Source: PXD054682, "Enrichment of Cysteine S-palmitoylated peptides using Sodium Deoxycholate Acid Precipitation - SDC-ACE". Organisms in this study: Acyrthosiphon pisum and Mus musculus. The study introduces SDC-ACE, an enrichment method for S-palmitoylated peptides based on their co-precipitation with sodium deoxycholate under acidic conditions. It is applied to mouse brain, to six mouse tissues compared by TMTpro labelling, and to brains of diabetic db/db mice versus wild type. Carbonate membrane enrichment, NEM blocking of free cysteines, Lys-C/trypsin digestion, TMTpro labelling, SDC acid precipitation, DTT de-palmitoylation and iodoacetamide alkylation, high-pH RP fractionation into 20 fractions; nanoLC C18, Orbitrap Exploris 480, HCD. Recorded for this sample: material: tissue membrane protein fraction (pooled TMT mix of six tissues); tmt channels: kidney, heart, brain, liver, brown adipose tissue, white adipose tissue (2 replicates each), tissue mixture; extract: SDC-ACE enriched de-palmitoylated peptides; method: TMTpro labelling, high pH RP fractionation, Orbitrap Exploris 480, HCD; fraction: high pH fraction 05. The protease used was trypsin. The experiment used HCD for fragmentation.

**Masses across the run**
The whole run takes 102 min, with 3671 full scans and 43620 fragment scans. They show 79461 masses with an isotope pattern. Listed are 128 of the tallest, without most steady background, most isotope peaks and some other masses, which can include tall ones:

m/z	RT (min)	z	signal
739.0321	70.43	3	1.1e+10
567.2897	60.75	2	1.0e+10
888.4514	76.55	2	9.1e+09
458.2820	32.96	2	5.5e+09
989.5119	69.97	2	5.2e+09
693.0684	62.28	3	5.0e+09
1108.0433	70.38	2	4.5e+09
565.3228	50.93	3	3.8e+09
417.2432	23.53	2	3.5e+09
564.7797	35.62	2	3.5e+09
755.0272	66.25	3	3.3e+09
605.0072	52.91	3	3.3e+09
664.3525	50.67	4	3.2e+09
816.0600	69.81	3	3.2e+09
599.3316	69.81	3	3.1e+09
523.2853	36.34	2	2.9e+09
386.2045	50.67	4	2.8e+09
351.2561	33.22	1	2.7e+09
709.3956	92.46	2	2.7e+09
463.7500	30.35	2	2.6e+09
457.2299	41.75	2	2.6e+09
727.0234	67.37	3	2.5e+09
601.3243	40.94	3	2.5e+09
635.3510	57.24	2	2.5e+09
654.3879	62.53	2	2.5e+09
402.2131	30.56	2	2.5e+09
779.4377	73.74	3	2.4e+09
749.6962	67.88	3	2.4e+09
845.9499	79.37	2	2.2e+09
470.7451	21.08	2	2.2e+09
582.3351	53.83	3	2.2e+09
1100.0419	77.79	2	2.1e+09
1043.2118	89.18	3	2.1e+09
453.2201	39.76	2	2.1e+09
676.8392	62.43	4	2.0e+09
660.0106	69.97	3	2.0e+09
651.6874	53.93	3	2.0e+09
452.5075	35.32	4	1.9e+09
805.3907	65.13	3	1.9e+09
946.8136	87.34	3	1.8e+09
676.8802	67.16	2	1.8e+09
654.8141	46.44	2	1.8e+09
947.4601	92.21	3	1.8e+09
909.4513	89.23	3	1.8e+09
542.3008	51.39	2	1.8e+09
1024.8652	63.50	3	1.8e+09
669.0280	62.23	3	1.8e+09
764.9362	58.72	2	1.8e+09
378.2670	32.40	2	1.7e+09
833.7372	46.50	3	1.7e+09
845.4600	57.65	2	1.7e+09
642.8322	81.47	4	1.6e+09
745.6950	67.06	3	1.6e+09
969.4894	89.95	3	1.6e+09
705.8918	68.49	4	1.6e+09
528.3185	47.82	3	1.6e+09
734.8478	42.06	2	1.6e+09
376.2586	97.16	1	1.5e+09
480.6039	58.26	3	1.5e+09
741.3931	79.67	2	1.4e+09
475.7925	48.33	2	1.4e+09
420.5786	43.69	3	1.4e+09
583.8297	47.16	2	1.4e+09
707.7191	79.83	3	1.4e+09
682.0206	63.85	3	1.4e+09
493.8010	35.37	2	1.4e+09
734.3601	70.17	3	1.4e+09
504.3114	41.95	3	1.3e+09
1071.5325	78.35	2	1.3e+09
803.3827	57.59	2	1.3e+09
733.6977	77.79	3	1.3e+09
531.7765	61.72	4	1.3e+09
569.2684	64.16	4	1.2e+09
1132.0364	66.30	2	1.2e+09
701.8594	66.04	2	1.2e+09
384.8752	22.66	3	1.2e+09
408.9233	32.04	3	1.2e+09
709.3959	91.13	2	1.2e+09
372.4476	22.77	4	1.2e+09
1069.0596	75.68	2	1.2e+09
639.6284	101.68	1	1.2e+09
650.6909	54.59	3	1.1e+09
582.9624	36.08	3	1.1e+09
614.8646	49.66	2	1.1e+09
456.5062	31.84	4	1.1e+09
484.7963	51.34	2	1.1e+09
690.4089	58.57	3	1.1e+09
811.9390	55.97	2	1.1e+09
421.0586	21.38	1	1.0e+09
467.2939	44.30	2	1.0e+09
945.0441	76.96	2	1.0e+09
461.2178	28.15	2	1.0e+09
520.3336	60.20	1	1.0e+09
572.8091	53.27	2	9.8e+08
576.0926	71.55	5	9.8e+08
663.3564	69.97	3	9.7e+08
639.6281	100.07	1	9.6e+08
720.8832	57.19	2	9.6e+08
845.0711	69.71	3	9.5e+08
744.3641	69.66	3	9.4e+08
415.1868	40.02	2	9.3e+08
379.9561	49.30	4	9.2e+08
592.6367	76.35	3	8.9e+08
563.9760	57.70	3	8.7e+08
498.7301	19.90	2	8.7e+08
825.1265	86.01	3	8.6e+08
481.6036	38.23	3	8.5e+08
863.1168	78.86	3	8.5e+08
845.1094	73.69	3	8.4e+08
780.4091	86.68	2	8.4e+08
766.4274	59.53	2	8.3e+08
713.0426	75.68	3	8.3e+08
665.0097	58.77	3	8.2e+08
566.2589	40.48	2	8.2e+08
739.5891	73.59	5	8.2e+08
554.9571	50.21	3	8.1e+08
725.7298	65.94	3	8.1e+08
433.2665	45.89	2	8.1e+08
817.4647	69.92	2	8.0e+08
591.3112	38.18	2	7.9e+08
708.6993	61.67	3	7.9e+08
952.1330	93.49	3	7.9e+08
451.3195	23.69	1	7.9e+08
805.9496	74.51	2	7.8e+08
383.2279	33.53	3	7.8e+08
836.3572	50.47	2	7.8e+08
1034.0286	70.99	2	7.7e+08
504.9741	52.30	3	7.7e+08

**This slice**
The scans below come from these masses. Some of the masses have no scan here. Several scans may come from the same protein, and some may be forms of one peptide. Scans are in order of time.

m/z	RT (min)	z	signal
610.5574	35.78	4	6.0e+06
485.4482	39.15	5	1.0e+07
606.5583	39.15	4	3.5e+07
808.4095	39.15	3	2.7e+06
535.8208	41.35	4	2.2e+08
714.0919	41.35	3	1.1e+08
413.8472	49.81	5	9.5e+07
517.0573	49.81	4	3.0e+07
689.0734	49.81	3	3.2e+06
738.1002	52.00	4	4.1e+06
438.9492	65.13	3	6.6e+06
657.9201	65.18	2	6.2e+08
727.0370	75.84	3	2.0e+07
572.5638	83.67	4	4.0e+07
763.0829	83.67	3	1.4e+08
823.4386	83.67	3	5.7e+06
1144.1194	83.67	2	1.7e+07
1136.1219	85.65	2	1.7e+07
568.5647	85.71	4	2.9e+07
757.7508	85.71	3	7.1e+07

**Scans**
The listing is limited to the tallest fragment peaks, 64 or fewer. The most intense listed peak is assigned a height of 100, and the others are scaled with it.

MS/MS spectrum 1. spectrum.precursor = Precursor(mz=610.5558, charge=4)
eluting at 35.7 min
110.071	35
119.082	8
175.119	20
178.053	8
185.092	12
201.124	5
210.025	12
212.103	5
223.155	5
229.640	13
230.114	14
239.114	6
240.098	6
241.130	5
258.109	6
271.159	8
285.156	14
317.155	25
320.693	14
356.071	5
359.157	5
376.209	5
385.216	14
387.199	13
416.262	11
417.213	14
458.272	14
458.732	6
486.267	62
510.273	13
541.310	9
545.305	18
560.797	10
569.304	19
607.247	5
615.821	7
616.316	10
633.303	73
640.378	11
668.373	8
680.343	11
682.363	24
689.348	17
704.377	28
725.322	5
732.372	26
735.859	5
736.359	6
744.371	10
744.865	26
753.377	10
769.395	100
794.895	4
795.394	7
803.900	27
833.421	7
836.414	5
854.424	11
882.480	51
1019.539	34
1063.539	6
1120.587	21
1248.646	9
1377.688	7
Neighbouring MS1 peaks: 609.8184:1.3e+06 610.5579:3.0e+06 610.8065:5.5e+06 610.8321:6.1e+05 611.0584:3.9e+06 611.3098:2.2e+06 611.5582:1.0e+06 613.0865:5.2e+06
Candidates, best first:
1. TREVM[Oxidation]VTTQEQTHISHEQIR	firm, 99%
Peaks accounted for: 110.071 -> Imm-H, 175.119 -> y1, 201.124 -> int. VT, 212.103 -> int. TQ-H2O, 230.114 -> int. TQ, 239.114 -> int. TH, 240.098 -> int. QE-H2O, 241.130 -> b2-NH3, 258.109 -> int. QE, 317.155 -> b5++, 359.157 -> int. TQE, 387.199 -> b3, 416.262 -> y3, 417.213 -> b7++, 458.272 -> a4, 458.732 -> b8-H2O++, 486.267 -> b4, 510.273 -> y8++, 545.305 -> y4, 560.797 -> y9++, 569.304 -> b5-CH4SO, 615.821 -> y10-H2O++, 616.316 -> y10-NH3++, 633.303 -> b5, 668.373 -> b6-CH4SO, 680.343 -> y11-H2O++, 682.363 -> y5, 689.348 -> y11++, 704.377 -> a6, 732.372 -> b6, 744.371 -> y12-H2O++, 744.865 -> y12-NH3++, 753.377 -> y12++, 769.395 -> y6, 794.895 -> y13-H2O++, 795.394 -> y13-NH3++, 803.900 -> y13++, 833.421 -> b7, 854.424 -> y14++, 882.480 -> y7, 1019.539 -> y8, 1120.587 -> y9, 1248.646 -> y10, 1377.688 -> y11

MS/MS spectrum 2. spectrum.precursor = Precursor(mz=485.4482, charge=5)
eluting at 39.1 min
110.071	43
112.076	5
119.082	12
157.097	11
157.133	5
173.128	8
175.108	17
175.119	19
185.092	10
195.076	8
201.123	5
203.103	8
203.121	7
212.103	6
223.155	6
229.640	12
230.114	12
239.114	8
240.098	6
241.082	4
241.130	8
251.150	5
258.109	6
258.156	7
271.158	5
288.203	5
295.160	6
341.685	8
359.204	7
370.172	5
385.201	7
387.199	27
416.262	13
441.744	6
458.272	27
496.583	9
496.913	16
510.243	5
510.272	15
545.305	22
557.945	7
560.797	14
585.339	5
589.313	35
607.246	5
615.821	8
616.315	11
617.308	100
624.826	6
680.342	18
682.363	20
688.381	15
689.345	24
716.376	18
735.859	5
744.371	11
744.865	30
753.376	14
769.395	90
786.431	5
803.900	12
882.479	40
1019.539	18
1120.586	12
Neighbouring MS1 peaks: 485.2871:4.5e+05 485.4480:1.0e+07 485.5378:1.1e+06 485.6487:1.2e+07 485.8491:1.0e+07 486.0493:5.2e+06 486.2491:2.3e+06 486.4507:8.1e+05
Compared with scan 1, the neutral mass is about 15.99 Da lighter. Shared peaks include scan 1's y7, y8, y8++, y9, y9++, y11++, y12++ and y13++. Moved by the same mass: that scan's b5 to 617.308, b6 to 716.376.
Candidates, best first:
1. TREVMVTTQEQTHISHEQIR	firm, 99%
Peaks accounted for: 110.071 -> Imm-H, 173.128 -> int. VT-CO, 175.108 -> int. TT-CO, 175.119 -> y1, 185.092 -> int. TT-H2O, 201.123 -> int. VT, 203.103 -> int. TT, 212.103 -> int. TQ-H2O, 223.155 -> int. HI-CO, 230.114 -> int. TQ, 239.114 -> int. TH, 240.098 -> int. QE-H2O, 241.130 -> b2-NH3, 251.150 -> int. HI, 258.109 -> int. QE, 258.156 -> b2, 288.203 -> y2, 341.685 -> y5++, 359.204 -> a3, 370.172 -> b3-NH3, 385.201 -> y6++, 387.199 -> b3, 416.262 -> y3, 441.744 -> y7++, 510.272 -> y8++, 545.305 -> y4, 560.797 -> y9++, 589.313 -> a5, 615.821 -> y10-H2O++, 616.315 -> y10-NH3++, 617.308 -> b5, 624.826 -> y10++, 680.342 -> y11-H2O++, 682.363 -> y5, 688.381 -> a6, 689.345 -> y11++, 716.376 -> b6, 744.371 -> y12-H2O++, 744.865 -> y12-NH3++, 753.376 -> y12++, 769.395 -> y6, 803.900 -> y13++, 882.479 -> y7, 1019.539 -> y8, 1120.586 -> y9

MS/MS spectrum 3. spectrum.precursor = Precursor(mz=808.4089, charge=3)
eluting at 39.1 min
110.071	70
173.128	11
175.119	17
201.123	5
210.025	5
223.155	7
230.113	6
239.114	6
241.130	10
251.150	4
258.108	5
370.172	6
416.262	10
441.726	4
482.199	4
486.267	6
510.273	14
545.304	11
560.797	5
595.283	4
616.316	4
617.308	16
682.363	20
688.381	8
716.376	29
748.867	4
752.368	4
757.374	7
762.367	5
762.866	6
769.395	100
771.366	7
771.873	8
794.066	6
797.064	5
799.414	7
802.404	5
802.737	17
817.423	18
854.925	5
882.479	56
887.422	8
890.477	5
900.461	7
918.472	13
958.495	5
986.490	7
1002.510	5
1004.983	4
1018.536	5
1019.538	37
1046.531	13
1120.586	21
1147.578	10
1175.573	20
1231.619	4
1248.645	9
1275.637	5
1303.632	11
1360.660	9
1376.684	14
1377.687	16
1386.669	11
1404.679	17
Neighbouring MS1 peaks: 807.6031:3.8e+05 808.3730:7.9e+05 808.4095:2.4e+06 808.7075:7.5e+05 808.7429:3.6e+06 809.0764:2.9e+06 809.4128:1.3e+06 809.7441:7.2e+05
Same neutral mass as scan 2, in a different charge state and at about the same time. Recurring here: that scan's y4, y5, y6, y7, y8, y8++, y9 and y9++.
Candidates, best first:
1. TREVMVTTQEQTHISHEQIR	firm, 99%
Peaks accounted for: 110.071 -> Imm-H, 173.128 -> int. VT-CO, 175.119 -> y1, 201.123 -> int. VT, 223.155 -> int. HI-CO, 230.113 -> int. TQ, 239.114 -> int. TH, 241.130 -> b2-NH3, 251.150 -> int. HI, 258.108 -> int. QE, 370.172 -> b3-NH3, 416.262 -> y3, 482.199 -> int. SHEQ, 486.267 -> b4, 510.273 -> y8++, 545.304 -> y4, 560.797 -> y9++, 616.316 -> y10-NH3++, 617.308 -> b5, 682.363 -> y5, 688.381 -> a6, 716.376 -> b6, 752.368 -> y6-NH3, 762.367 -> b13-H2O++, 762.866 -> b13-NH3++, 769.395 -> y6, 771.366 -> b13++, 771.873 -> b13++ iso1, 799.414 -> b7-H2O, 802.404 -> parent-H2O+++, 802.737 -> parent-NH3+++, 817.423 -> b7, 882.479 -> y7, 890.477 -> a8, 900.461 -> b8-H2O, 918.472 -> b8, 1002.510 -> y8-NH3, 1018.536 -> a9, 1019.538 -> y8, 1046.531 -> b9, 1120.586 -> y9, 1147.578 -> a10, 1175.573 -> b10, 1231.619 -> y10-NH3, 1248.645 -> y10, 1275.637 -> a11, 1303.632 -> b11, 1360.660 -> y11-NH3, 1376.684 -> a12, 1377.687 -> y11, 1386.669 -> b12-H2O, 1404.679 -> b12

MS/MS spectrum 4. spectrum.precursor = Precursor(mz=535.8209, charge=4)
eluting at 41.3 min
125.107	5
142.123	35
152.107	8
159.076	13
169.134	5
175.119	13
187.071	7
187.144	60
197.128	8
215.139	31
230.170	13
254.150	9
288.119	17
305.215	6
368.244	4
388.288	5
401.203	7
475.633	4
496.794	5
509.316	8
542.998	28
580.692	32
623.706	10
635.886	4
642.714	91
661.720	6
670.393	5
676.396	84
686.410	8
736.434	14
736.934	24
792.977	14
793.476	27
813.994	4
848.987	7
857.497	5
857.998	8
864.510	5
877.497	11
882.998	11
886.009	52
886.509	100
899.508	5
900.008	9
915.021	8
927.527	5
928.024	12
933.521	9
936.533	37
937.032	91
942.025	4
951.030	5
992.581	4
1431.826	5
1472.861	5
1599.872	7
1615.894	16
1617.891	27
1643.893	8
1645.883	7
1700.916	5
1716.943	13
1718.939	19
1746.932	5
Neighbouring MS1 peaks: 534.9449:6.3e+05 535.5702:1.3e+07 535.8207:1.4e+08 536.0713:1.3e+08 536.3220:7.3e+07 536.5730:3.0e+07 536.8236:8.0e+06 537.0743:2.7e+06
Candidates, best first:
1. ITGEITTK[TMTpro]QEQK[TMTpro]R	firm, 99%
Peaks accounted for: 175.119 -> y1, 187.144 -> a2, 197.128 -> b2-H2O, 215.139 -> b2, 254.150 -> b3-H2O, 288.119 -> int. TGE, 305.215 -> intact tag, 368.244 -> y3++, 401.203 -> b4, 475.633 -> y6+++, 496.794 -> y5++, 509.316 -> y7+++, 542.998 -> y8+++, 580.692 -> y9+++, 623.706 -> y10+++, 642.714 -> y11+++, 676.396 -> y12+++, 813.994 -> y8++, 992.581 -> y5

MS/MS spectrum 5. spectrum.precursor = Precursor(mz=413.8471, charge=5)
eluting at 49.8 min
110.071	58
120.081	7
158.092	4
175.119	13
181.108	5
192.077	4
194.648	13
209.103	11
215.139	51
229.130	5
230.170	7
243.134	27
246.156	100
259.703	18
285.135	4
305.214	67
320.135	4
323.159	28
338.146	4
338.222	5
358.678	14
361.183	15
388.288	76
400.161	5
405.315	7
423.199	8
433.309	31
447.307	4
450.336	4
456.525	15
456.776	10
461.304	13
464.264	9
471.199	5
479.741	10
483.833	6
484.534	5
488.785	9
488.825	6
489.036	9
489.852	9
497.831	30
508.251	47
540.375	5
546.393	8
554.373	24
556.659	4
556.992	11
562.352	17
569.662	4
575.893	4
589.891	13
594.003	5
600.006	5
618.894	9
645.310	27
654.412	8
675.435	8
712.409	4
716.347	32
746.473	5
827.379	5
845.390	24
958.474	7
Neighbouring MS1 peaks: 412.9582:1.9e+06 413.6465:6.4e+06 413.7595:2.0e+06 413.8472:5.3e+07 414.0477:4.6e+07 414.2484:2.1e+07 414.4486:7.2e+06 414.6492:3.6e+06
Candidates, best first:
1. IEK[TMTpro]K[TMTpro]IEAHFDAR	firm, 99%
Peaks accounted for: 110.071 -> Imm-H, 120.081 -> Imm-F, 158.092 -> y1-NH3, 175.119 -> y1, 181.108 -> int. AH-CO, 209.103 -> int. AH, 215.139 -> a2, 229.130 -> y2-NH3, 243.134 -> b2, 246.156 -> y2, 285.135 -> int. HF, 305.214 -> intact tag, 320.135 -> int. EAH-H2O, 323.159 -> y5++, 338.146 -> int. EAH, 338.222 -> b3++, 358.678 -> y6++, 361.183 -> y3, 400.161 -> int. HFD, 423.199 -> y7++, 464.264 -> y9+++, 471.199 -> int. AHFD, 479.741 -> y8++, 508.251 -> y4, 546.393 -> int. K[TMTpro]I, 554.373 -> b4++, 562.352 -> int. EK[TMTpro], 645.310 -> y5, 675.435 -> b3, 716.347 -> y6, 746.473 -> int. K[TMTpro]IEA, 827.379 -> y7-H2O, 845.390 -> y7, 958.474 -> y8

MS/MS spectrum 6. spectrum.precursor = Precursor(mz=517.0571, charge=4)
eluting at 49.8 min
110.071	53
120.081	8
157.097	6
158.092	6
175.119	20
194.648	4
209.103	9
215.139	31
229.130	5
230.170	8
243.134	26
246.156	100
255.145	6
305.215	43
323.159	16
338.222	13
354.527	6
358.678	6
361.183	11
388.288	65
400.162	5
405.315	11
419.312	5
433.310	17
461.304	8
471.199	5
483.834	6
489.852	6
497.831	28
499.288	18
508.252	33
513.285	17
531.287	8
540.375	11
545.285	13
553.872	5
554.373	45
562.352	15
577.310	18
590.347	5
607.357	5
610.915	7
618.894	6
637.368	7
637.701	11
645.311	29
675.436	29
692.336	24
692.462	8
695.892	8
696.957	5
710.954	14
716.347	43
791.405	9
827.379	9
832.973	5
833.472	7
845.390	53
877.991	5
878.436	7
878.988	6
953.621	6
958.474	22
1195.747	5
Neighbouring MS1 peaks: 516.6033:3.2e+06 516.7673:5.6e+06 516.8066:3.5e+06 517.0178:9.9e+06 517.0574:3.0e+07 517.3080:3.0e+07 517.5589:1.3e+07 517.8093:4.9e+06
The same neutral mass as scan 5, at another charge and at about the same time. The peaks in common include scan 5's y3, y4, y5, y5++, y6, y6++, y7 and y8.
Candidates, best first:
1. IEK[TMTpro]K[TMTpro]IEAHFDAR	firm, 99%
Peaks accounted for: 110.071 -> Imm-H, 120.081 -> Imm-F, 158.092 -> y1-NH3, 175.119 -> y1, 209.103 -> int. AH, 215.139 -> a2, 229.130 -> y2-NH3, 243.134 -> b2, 246.156 -> y2, 305.215 -> intact tag, 323.159 -> y5++, 338.222 -> b3++, 358.678 -> y6++, 361.183 -> y3, 400.162 -> int. HFD, 471.199 -> int. AHFD, 508.252 -> y4, 554.373 -> b4++, 562.352 -> int. EK[TMTpro], 607.357 -> b10+++, 610.915 -> b5++, 645.311 -> y5, 675.436 -> b3, 695.892 -> y9++, 710.954 -> b7++, 716.347 -> y6, 827.379 -> y7-H2O, 845.390 -> y7, 958.474 -> y8

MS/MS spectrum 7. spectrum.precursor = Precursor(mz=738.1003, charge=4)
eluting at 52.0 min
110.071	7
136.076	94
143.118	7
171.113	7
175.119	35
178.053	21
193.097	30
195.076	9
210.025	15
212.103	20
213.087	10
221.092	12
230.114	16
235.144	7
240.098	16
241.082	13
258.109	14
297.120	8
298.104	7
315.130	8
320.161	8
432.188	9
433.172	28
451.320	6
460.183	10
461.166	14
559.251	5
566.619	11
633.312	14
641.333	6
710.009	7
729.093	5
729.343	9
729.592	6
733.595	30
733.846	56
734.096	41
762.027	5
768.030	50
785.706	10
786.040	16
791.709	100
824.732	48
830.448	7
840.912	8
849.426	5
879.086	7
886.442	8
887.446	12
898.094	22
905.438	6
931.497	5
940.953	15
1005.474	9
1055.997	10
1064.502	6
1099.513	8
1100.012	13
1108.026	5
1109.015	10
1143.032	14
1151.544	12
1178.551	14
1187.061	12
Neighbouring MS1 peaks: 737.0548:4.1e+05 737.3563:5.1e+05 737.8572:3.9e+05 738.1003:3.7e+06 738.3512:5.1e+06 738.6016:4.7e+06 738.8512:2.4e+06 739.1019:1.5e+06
Candidates, best first:
1. QEGYVASSTEAEMRETTMTSSTQIRR	good, 90%
Peaks accounted for: 136.076 -> Imm-Y, 143.118 -> int. VA-CO, 171.113 -> int. VA, 175.119 -> y1, 193.097 -> int. GY-CO, 221.092 -> int. GY, 230.114 -> a2, 240.098 -> b2-H2O, 241.082 -> b2-NH3, 258.109 -> b2, 297.120 -> b3-H2O, 298.104 -> b3-NH3, 315.130 -> b3, 320.161 -> int. GYV, 460.183 -> b4-H2O, 461.166 -> b4-NH3, 559.251 -> b5-H2O, 566.619 -> y14+++, 633.312 -> y16+++, 641.333 -> y11++, 710.009 -> y18+++, 733.595 -> parent-H2O++++, 733.846 -> parent-NH3++++, 734.096 -> parent-NH3++++ iso1, 768.030 -> y20+++, 791.709 -> y21+++, 824.732 -> y22+++, 830.448 -> y7-NH3, 840.912 -> y14-NH3++, 849.426 -> y14++, 879.086 -> y23+++, 898.094 -> y24+++, 905.438 -> y15-NH3++, 931.497 -> y8-NH3, 940.953 -> y16-NH3++, 1005.474 -> y17-NH3++, 1055.997 -> y18-NH3++, 1064.502 -> y18++, 1099.513 -> y19-NH3++, 1100.012 -> y19-NH3++ iso1, 1108.026 -> y19++, 1143.032 -> y20-NH3++, 1151.544 -> y20++, 1178.551 -> y21-NH3++, 1187.061 -> y21++

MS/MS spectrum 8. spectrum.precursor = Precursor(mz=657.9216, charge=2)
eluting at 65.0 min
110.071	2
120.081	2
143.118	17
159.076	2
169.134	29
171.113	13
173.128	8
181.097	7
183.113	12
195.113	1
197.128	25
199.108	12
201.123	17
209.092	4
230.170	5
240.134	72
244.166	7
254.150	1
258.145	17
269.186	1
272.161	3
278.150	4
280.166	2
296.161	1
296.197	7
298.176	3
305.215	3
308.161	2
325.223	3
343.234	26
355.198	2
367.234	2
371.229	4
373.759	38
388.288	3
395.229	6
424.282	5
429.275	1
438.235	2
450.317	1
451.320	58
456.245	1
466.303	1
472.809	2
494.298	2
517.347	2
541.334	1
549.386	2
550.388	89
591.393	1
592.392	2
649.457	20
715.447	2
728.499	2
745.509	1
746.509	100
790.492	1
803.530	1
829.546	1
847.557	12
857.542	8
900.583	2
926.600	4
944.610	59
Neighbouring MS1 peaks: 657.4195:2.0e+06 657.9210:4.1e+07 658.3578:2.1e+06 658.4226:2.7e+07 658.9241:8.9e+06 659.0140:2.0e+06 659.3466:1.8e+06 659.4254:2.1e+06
Candidates, best first:
1. VTGIPTPVVK[TMTpro]	firm, 99%
Peaks accounted for: 143.118 -> int. GI-CO, 159.076 -> int. TG, 169.134 -> int. PV-CO, 171.113 -> int. GI, 173.128 -> a2, 181.097 -> int. PT-H2O, 183.113 -> b2-H2O, 197.128 -> int. PV, 199.108 -> int. PT, 201.123 -> b2, 240.134 -> b3-H2O, 254.150 -> int. TGI-H2O, 258.145 -> b3, 272.161 -> int. TGI, 278.150 -> int. PTP-H2O, 280.166 -> int. TPV-H2O, 296.161 -> int. PTP, 296.197 -> int. PVV, 298.176 -> int. TPV, 305.215 -> intact tag, 343.234 -> a4, 371.229 -> b4, 395.229 -> int. PTPV, 424.282 -> y5++, 451.320 -> y1, 472.809 -> y6++, 494.298 -> int. PTPVV, 550.388 -> y2, 649.457 -> y3, 728.499 -> y4-H2O, 746.509 -> y4, 829.546 -> y5-H2O, 847.557 -> y5, 926.600 -> y6-H2O, 944.610 -> y6

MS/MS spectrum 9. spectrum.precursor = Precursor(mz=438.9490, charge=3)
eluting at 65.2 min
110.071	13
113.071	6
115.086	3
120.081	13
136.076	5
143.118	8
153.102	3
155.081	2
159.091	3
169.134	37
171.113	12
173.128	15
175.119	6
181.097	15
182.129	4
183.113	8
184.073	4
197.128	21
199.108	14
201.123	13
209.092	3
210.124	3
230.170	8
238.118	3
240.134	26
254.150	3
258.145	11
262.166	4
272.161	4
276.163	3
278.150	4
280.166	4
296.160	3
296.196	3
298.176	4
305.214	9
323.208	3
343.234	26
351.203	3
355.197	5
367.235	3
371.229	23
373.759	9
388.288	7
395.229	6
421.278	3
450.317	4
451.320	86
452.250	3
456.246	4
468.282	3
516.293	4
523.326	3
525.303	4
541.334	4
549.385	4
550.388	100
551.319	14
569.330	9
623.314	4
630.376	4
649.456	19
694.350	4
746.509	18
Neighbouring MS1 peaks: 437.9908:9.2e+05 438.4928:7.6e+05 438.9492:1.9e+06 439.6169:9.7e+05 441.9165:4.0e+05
The same neutral mass as scan 8, in a different charge state and at about the same time. The peaks in common include that scan's b2, b3, b4, y1, y2, y3 and y4.
Candidates, best first:
1. VTGIPTPVVK[TMTpro]	firm, 99%
Peaks accounted for: 143.118 -> int. GI-CO, 169.134 -> int. PV-CO, 171.113 -> int. GI, 173.128 -> a2, 181.097 -> int. PT-H2O, 183.113 -> b2-H2O, 197.128 -> int. PV, 199.108 -> int. PT, 201.123 -> b2, 240.134 -> b3-H2O, 254.150 -> int. TGI-H2O, 258.145 -> b3, 272.161 -> int. TGI, 278.150 -> int. PTP-H2O, 280.166 -> int. TPV-H2O, 296.160 -> int. PTP, 296.196 -> int. PVV, 298.176 -> int. TPV, 305.214 -> intact tag, 343.234 -> a4, 371.229 -> b4, 373.759 -> y4++, 395.229 -> int. PTPV, 451.320 -> y1, 468.282 -> b5, 541.334 -> a6, 550.388 -> y2, 551.319 -> b6-H2O, 569.330 -> b6, 649.456 -> y3, 746.509 -> y4

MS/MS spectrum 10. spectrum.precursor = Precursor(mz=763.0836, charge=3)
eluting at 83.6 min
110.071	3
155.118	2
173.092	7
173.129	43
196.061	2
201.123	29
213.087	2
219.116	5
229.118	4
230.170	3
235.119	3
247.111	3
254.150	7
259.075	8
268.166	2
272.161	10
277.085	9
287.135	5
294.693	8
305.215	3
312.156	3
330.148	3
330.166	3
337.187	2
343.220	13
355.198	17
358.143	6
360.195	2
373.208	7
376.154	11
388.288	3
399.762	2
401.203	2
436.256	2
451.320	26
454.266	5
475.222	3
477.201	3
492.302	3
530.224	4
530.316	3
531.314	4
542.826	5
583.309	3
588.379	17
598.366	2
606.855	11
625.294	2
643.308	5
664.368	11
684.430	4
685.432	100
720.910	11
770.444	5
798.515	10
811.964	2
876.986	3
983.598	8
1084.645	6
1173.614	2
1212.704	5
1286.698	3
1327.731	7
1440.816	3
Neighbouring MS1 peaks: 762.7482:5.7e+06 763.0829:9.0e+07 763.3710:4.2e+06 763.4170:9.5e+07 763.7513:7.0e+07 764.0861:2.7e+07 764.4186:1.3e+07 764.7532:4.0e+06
Candidates, best first:
1. SIATVEM[Oxidation]VIDGATGQLPHK[TMTpro]	firm, 99%
Peaks accounted for: 110.071 -> Imm-H, 173.092 -> int. AT, 173.129 -> a2, 201.123 -> b2, 219.116 -> int. M[Oxidation]V-CO, 229.118 -> int. VE, 235.119 -> int. PH, 247.111 -> int. M[Oxidation]V, 254.150 -> b3-H2O, 259.075 -> int. EM[Oxidation]-H2O, 272.161 -> b3, 277.085 -> int. EM[Oxidation], 287.135 -> int. TGQ, 294.693 -> y2++, 305.215 -> intact tag, 312.156 -> int. TVE-H2O, 330.166 -> int. TVE, 343.220 -> y3++, 355.198 -> b4-H2O, 358.143 -> int. VEM[Oxidation]-H2O, 360.195 -> int. M[Oxidation]VI, 373.208 -> b4, 376.154 -> int. VEM[Oxidation], 399.762 -> y4++, 401.203 -> int. ATVE, 451.320 -> y1, 454.266 -> b5-H2O, 475.222 -> int. VEM[Oxidation]V, 477.201 -> int. TVEM[Oxidation], 492.302 -> y6++, 542.826 -> y7++, 583.309 -> b6-H2O, 588.379 -> y2, 606.855 -> y9++, 664.368 -> y10++, 685.432 -> y3, 720.910 -> y11++, 770.444 -> y12++, 798.515 -> y4, 983.598 -> y6, 1084.645 -> y7, 1212.704 -> y9, 1327.731 -> y10, 1440.816 -> y11

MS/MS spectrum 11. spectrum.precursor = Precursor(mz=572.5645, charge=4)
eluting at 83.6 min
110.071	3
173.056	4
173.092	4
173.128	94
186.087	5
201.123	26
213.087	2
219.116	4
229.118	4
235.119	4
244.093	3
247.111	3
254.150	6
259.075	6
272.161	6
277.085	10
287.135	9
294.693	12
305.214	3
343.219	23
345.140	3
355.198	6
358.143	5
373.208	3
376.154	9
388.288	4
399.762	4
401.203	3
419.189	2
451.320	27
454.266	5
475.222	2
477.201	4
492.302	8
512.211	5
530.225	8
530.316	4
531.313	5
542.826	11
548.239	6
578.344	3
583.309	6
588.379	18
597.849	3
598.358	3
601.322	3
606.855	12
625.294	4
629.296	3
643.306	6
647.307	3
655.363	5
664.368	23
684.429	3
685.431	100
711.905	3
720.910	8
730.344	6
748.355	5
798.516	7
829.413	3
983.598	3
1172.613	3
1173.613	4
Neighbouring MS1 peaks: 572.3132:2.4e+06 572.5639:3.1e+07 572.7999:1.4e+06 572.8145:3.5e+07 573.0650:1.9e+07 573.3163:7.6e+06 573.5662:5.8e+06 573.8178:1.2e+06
The same neutral mass as scan 10, at another charge and at about the same time. Recurring here: that scan's y4, y4++, y6, y6++, y7++, y9++, y10++ and y11++.
Candidates, best first:
1. SIATVEM[Oxidation]VIDGATGQLPHK[TMTpro]	firm, 99%
Peaks accounted for: 110.071 -> Imm-H, 173.056 -> int. DG, 173.092 -> int. AT, 173.128 -> a2, 186.087 -> int. GQ, 201.123 -> b2, 219.116 -> int. M[Oxidation]V-CO, 229.118 -> int. VE, 235.119 -> int. PH, 244.093 -> int. DGA, 247.111 -> int. M[Oxidation]V, 254.150 -> b3-H2O, 259.075 -> int. EM[Oxidation]-H2O, 272.161 -> b3, 277.085 -> int. EM[Oxidation], 287.135 -> int. TGQ, 294.693 -> y2++, 305.214 -> intact tag, 343.219 -> y3++, 345.140 -> int. DGAT, 355.198 -> b4-H2O, 358.143 -> int. VEM[Oxidation]-H2O, 373.208 -> b4, 376.154 -> int. VEM[Oxidation], 399.762 -> y4++, 401.203 -> int. ATVE, 451.320 -> y1, 454.266 -> b5-H2O, 475.222 -> int. VEM[Oxidation]V, 477.201 -> int. TVEM[Oxidation], 492.302 -> y6++, 542.826 -> y7++, 578.344 -> y8++, 583.309 -> b6-H2O, 588.379 -> y2, 597.849 -> y9-H2O++, 601.322 -> b6, 606.855 -> y9++, 655.363 -> y10-H2O++, 664.368 -> y10++, 685.431 -> y3, 711.905 -> y11-H2O++, 720.910 -> y11++, 730.344 -> b7-H2O, 748.355 -> b7, 798.516 -> y4, 829.413 -> b8-H2O, 983.598 -> y6

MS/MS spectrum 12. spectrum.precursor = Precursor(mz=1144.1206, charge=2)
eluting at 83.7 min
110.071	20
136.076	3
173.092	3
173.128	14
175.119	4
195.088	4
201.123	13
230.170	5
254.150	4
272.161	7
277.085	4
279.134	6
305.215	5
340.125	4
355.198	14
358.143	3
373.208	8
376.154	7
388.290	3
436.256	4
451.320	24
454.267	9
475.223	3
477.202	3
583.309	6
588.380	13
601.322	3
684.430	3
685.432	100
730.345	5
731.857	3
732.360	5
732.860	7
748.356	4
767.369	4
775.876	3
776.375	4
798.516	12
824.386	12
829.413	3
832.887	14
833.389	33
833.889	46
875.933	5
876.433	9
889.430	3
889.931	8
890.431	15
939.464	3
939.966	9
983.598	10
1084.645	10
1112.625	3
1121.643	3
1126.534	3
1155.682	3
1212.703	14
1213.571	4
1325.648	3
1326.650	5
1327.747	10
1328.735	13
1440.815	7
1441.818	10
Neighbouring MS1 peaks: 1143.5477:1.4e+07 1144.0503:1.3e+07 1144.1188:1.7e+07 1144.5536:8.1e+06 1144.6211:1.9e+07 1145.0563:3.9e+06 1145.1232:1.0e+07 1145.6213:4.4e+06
The same neutral mass as scan 11, at another charge and at about the same time. The peaks in common include that scan's b4, b6, b7, y1, y2, y3, y4 and y6.
Candidates, best first:
1. SIATVEM[Oxidation]VIDGATGQLPHK[TMTpro]	firm, 99%
Peaks accounted for: 110.071 -> Imm-H, 173.092 -> int. AT, 173.128 -> a2, 201.123 -> b2, 254.150 -> b3-H2O, 272.161 -> b3, 277.085 -> int. EM[Oxidation], 305.215 -> intact tag, 355.198 -> b4-H2O, 358.143 -> int. VEM[Oxidation]-H2O, 373.208 -> b4, 376.154 -> int. VEM[Oxidation], 451.320 -> y1, 454.267 -> b5-H2O, 475.223 -> int. VEM[Oxidation]V, 477.202 -> int. TVEM[Oxidation], 583.309 -> b6-H2O, 588.380 -> y2, 601.322 -> b6, 685.432 -> y3, 730.345 -> b7-H2O, 748.356 -> b7, 798.516 -> y4, 829.413 -> b8-H2O, 983.598 -> y6, 1084.645 -> y7, 1155.682 -> y8, 1212.703 -> y9, 1440.815 -> y11, 1441.818 -> y11 iso1

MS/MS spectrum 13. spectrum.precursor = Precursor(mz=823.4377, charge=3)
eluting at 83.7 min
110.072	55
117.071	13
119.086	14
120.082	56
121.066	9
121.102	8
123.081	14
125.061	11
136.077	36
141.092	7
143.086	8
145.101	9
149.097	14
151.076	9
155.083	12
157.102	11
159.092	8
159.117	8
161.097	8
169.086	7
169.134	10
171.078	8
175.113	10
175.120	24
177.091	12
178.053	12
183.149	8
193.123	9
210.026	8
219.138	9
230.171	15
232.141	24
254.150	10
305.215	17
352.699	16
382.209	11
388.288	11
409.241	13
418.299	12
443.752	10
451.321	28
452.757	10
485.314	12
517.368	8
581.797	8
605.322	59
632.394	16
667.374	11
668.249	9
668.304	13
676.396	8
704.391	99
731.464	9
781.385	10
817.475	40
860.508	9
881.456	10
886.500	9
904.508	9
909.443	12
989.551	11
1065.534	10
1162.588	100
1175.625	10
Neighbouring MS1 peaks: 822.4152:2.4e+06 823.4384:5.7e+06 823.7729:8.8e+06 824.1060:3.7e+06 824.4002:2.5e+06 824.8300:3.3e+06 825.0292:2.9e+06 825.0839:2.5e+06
Candidates, best first:
1. [TMTpro]-DGQVISTSTLPGVQISFSDGR	firm, 99%
Peaks accounted for: 120.082 -> Imm-F, 155.083 -> int. PG, 175.120 -> y1, 232.141 -> y2, 254.150 -> int. PGV, 305.215 -> intact tag, 382.209 -> int. PGVQ, 581.797 -> y11++, 605.322 -> b3, 668.304 -> y6, 676.396 -> a4, 704.391 -> b4, 781.385 -> y7, 817.475 -> b5, 886.500 -> b6-H2O, 904.508 -> b6, 909.443 -> y8, 1065.534 -> y10, 1162.588 -> y11, 1175.625 -> b9-H2O

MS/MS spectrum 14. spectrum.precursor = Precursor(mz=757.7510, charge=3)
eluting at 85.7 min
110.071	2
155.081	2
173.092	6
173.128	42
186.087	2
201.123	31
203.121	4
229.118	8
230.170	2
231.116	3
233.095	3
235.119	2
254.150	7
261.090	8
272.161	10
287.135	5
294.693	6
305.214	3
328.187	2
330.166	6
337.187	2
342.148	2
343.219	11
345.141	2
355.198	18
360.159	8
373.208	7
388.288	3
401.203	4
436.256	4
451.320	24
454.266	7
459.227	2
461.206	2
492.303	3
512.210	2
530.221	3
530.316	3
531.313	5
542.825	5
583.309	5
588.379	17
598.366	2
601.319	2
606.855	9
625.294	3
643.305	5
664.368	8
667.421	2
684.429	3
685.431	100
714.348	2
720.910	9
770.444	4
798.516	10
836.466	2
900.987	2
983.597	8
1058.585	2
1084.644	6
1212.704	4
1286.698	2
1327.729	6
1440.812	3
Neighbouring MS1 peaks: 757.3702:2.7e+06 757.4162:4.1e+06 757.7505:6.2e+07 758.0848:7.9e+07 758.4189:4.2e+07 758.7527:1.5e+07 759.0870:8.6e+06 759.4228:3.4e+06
Against scan 12, this peptide measures about 16.00 Da lighter. The peaks in common include that scan's y1, y2, y3, y4, y6, y7, y9 and y11.
Candidates, best first:
1. SIATVEMVIDGATGQLPHK[TMTpro]	firm, 99%
Peaks accounted for: 110.071 -> Imm-H, 155.081 -> int. AT-H2O, 173.092 -> int. AT, 173.128 -> a2, 186.087 -> int. GQ, 201.123 -> b2, 203.121 -> int. MV-CO, 229.118 -> int. VE, 231.116 -> int. MV, 233.095 -> int. EM-CO, 235.119 -> int. PH, 254.150 -> b3-H2O, 261.090 -> int. EM, 272.161 -> b3, 287.135 -> int. TGQ, 294.693 -> y2++, 305.214 -> intact tag, 328.187 -> int. VID, 330.166 -> int. TVE, 342.148 -> int. VEM-H2O, 343.219 -> y3++, 345.141 -> int. DGAT, 355.198 -> b4-H2O, 360.159 -> int. VEM, 373.208 -> b4, 401.203 -> int. ATVE, 451.320 -> y1, 454.266 -> b5-H2O, 459.227 -> int. VEMV, 461.206 -> int. TVEM, 492.303 -> y6++, 542.825 -> y7++, 583.309 -> b6-H2O, 588.379 -> y2, 601.319 -> b6, 606.855 -> y9++, 664.368 -> y10++, 667.421 -> y3-H2O, 685.431 -> y3, 714.348 -> b7-H2O, 720.910 -> y11++, 770.444 -> y12++, 798.516 -> y4, 983.597 -> y6, 1084.644 -> y7, 1212.704 -> y9, 1327.729 -> y10, 1440.812 -> y11

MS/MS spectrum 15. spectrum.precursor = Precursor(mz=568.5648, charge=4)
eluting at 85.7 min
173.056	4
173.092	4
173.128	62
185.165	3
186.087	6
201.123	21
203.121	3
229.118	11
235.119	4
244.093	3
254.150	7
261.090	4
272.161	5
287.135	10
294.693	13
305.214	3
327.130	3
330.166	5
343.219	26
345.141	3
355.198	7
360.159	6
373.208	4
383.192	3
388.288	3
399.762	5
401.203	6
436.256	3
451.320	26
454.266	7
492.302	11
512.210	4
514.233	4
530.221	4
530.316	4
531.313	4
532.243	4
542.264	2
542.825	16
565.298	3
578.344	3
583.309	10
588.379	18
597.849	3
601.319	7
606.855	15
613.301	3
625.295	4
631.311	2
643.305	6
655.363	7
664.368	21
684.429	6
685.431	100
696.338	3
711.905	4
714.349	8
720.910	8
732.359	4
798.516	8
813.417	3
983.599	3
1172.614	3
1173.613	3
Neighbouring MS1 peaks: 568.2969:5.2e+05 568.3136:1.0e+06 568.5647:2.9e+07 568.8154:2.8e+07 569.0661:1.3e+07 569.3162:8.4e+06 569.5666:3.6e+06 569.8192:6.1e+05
Same neutral mass as scan 14, in a different charge state and at about the same time. The peaks in common include scan 14's y3++, y4, y6, y6++, y7++, y9++, y10++ and y11++.
Candidates, best first:
1. SIATVEMVIDGATGQLPHK[TMTpro]	firm, 99%
Peaks accounted for: 173.056 -> int. DG, 173.092 -> int. AT, 173.128 -> a2, 186.087 -> int. GQ, 201.123 -> b2, 229.118 -> int. VE, 235.119 -> int. PH, 244.093 -> int. DGA, 254.150 -> b3-H2O, 261.090 -> int. EM, 272.161 -> b3, 287.135 -> int. TGQ, 294.693 -> y2++, 305.214 -> intact tag, 330.166 -> int. TVE, 343.219 -> y3++, 345.141 -> int. DGAT, 355.198 -> b4-H2O, 360.159 -> int. VEM, 373.208 -> b4, 399.762 -> y4++, 401.203 -> int. ATVE, 451.320 -> y1, 454.266 -> b5-H2O, 492.302 -> y6++, 542.825 -> y7++, 578.344 -> y8++, 583.309 -> b6-H2O, 588.379 -> y2, 597.849 -> y9-H2O++, 601.319 -> b6, 606.855 -> y9++, 655.363 -> y10-H2O++, 664.368 -> y10++, 685.431 -> y3, 711.905 -> y11-H2O++, 714.349 -> b7-H2O, 720.910 -> y11++, 732.359 -> b7, 798.516 -> y4, 813.417 -> b8-H2O, 983.599 -> y6

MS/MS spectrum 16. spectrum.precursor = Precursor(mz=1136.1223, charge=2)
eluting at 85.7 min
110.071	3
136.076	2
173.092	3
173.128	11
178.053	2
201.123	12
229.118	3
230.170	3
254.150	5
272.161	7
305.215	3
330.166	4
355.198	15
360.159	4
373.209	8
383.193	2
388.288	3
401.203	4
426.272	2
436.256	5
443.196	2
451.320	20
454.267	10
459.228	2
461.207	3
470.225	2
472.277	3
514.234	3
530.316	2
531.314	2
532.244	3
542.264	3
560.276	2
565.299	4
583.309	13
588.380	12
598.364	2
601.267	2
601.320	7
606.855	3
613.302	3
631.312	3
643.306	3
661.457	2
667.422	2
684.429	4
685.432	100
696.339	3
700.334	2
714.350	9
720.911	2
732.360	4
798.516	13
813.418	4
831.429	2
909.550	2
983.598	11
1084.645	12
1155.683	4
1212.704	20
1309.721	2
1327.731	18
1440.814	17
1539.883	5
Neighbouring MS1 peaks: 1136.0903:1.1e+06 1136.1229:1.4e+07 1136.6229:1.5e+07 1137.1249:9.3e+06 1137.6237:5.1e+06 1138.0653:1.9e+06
Same neutral mass as scan 15, at another charge and at about the same time. The peaks in common include that scan's b7, y1, y2, y3, y4, y6, y9++ and y11++.
Candidates, best first:
1. SIATVEMVIDGATGQLPHK[TMTpro]	firm, 99%
Peaks accounted for: 110.071 -> Imm-H, 173.092 -> int. AT, 173.128 -> a2, 201.123 -> b2, 229.118 -> int. VE, 254.150 -> b3-H2O, 272.161 -> b3, 305.215 -> intact tag, 330.166 -> int. TVE, 355.198 -> b4-H2O, 360.159 -> int. VEM, 373.209 -> b4, 401.203 -> int. ATVE, 451.320 -> y1, 454.267 -> b5-H2O, 459.228 -> int. VEMV, 461.207 -> int. TVEM, 472.277 -> b5, 583.309 -> b6-H2O, 588.380 -> y2, 601.320 -> b6, 606.855 -> y9++, 667.422 -> y3-H2O, 685.432 -> y3, 714.350 -> b7-H2O, 720.911 -> y11++, 732.360 -> b7, 798.516 -> y4, 813.418 -> b8-H2O, 831.429 -> b8, 909.550 -> y5-NH3, 983.598 -> y6, 1084.645 -> y7, 1155.683 -> y8, 1212.704 -> y9, 1309.721 -> y10-H2O, 1327.731 -> y10, 1440.814 -> y11, 1539.883 -> y12

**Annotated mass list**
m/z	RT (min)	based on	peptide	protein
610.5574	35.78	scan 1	TREVM[Oxidation]VTTQEQTHISHEQIR	Ttn
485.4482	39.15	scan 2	TREVMVTTQEQTHISHEQIR	Ttn
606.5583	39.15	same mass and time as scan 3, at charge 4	TREVMVTTQEQTHISHEQIR	Ttn
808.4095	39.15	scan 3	TREVMVTTQEQTHISHEQIR	Ttn
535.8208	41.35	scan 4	ITGEITTK[TMTpro]QEQK[TMTpro]R	Ttn
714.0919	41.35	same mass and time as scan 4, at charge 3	ITGEITTK[TMTpro]QEQK[TMTpro]R	Ttn
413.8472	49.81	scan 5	IEK[TMTpro]K[TMTpro]IEAHFDAR	Ttn
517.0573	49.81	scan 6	IEK[TMTpro]K[TMTpro]IEAHFDAR	Ttn
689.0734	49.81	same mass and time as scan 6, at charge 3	IEK[TMTpro]K[TMTpro]IEAHFDAR	Ttn
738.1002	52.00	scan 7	QEGYVASSTEAEMRETTMTSSTQIRR	Ttn
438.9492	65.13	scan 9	VTGIPTPVVK[TMTpro]	Ttn
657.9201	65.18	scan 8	VTGIPTPVVK[TMTpro]	Ttn
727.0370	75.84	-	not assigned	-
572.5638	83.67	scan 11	SIATVEM[Oxidation]VIDGATGQLPHK[TMTpro]	Ttn
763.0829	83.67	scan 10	SIATVEM[Oxidation]VIDGATGQLPHK[TMTpro]	Ttn
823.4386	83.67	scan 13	[TMTpro]-DGQVISTSTLPGVQISFSDGR	Ttn
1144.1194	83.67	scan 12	SIATVEM[Oxidation]VIDGATGQLPHK[TMTpro]	Ttn
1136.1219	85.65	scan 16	SIATVEMVIDGATGQLPHK[TMTpro]	Ttn
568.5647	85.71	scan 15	SIATVEMVIDGATGQLPHK[TMTpro]	Ttn
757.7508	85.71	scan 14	SIATVEMVIDGATGQLPHK[TMTpro]	Ttn

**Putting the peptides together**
- Scans 1, 2, 3, 4, 5, 6, 7, 8, 9, 10, 11, 12, 13, 14, 15 and 16: 7 peptides of Titin (Ttn, A2ASS6). These scans cover residues 42-62, 127-136, 221-251, 346-371, 494-513 and 538-550 of its 35213 residues.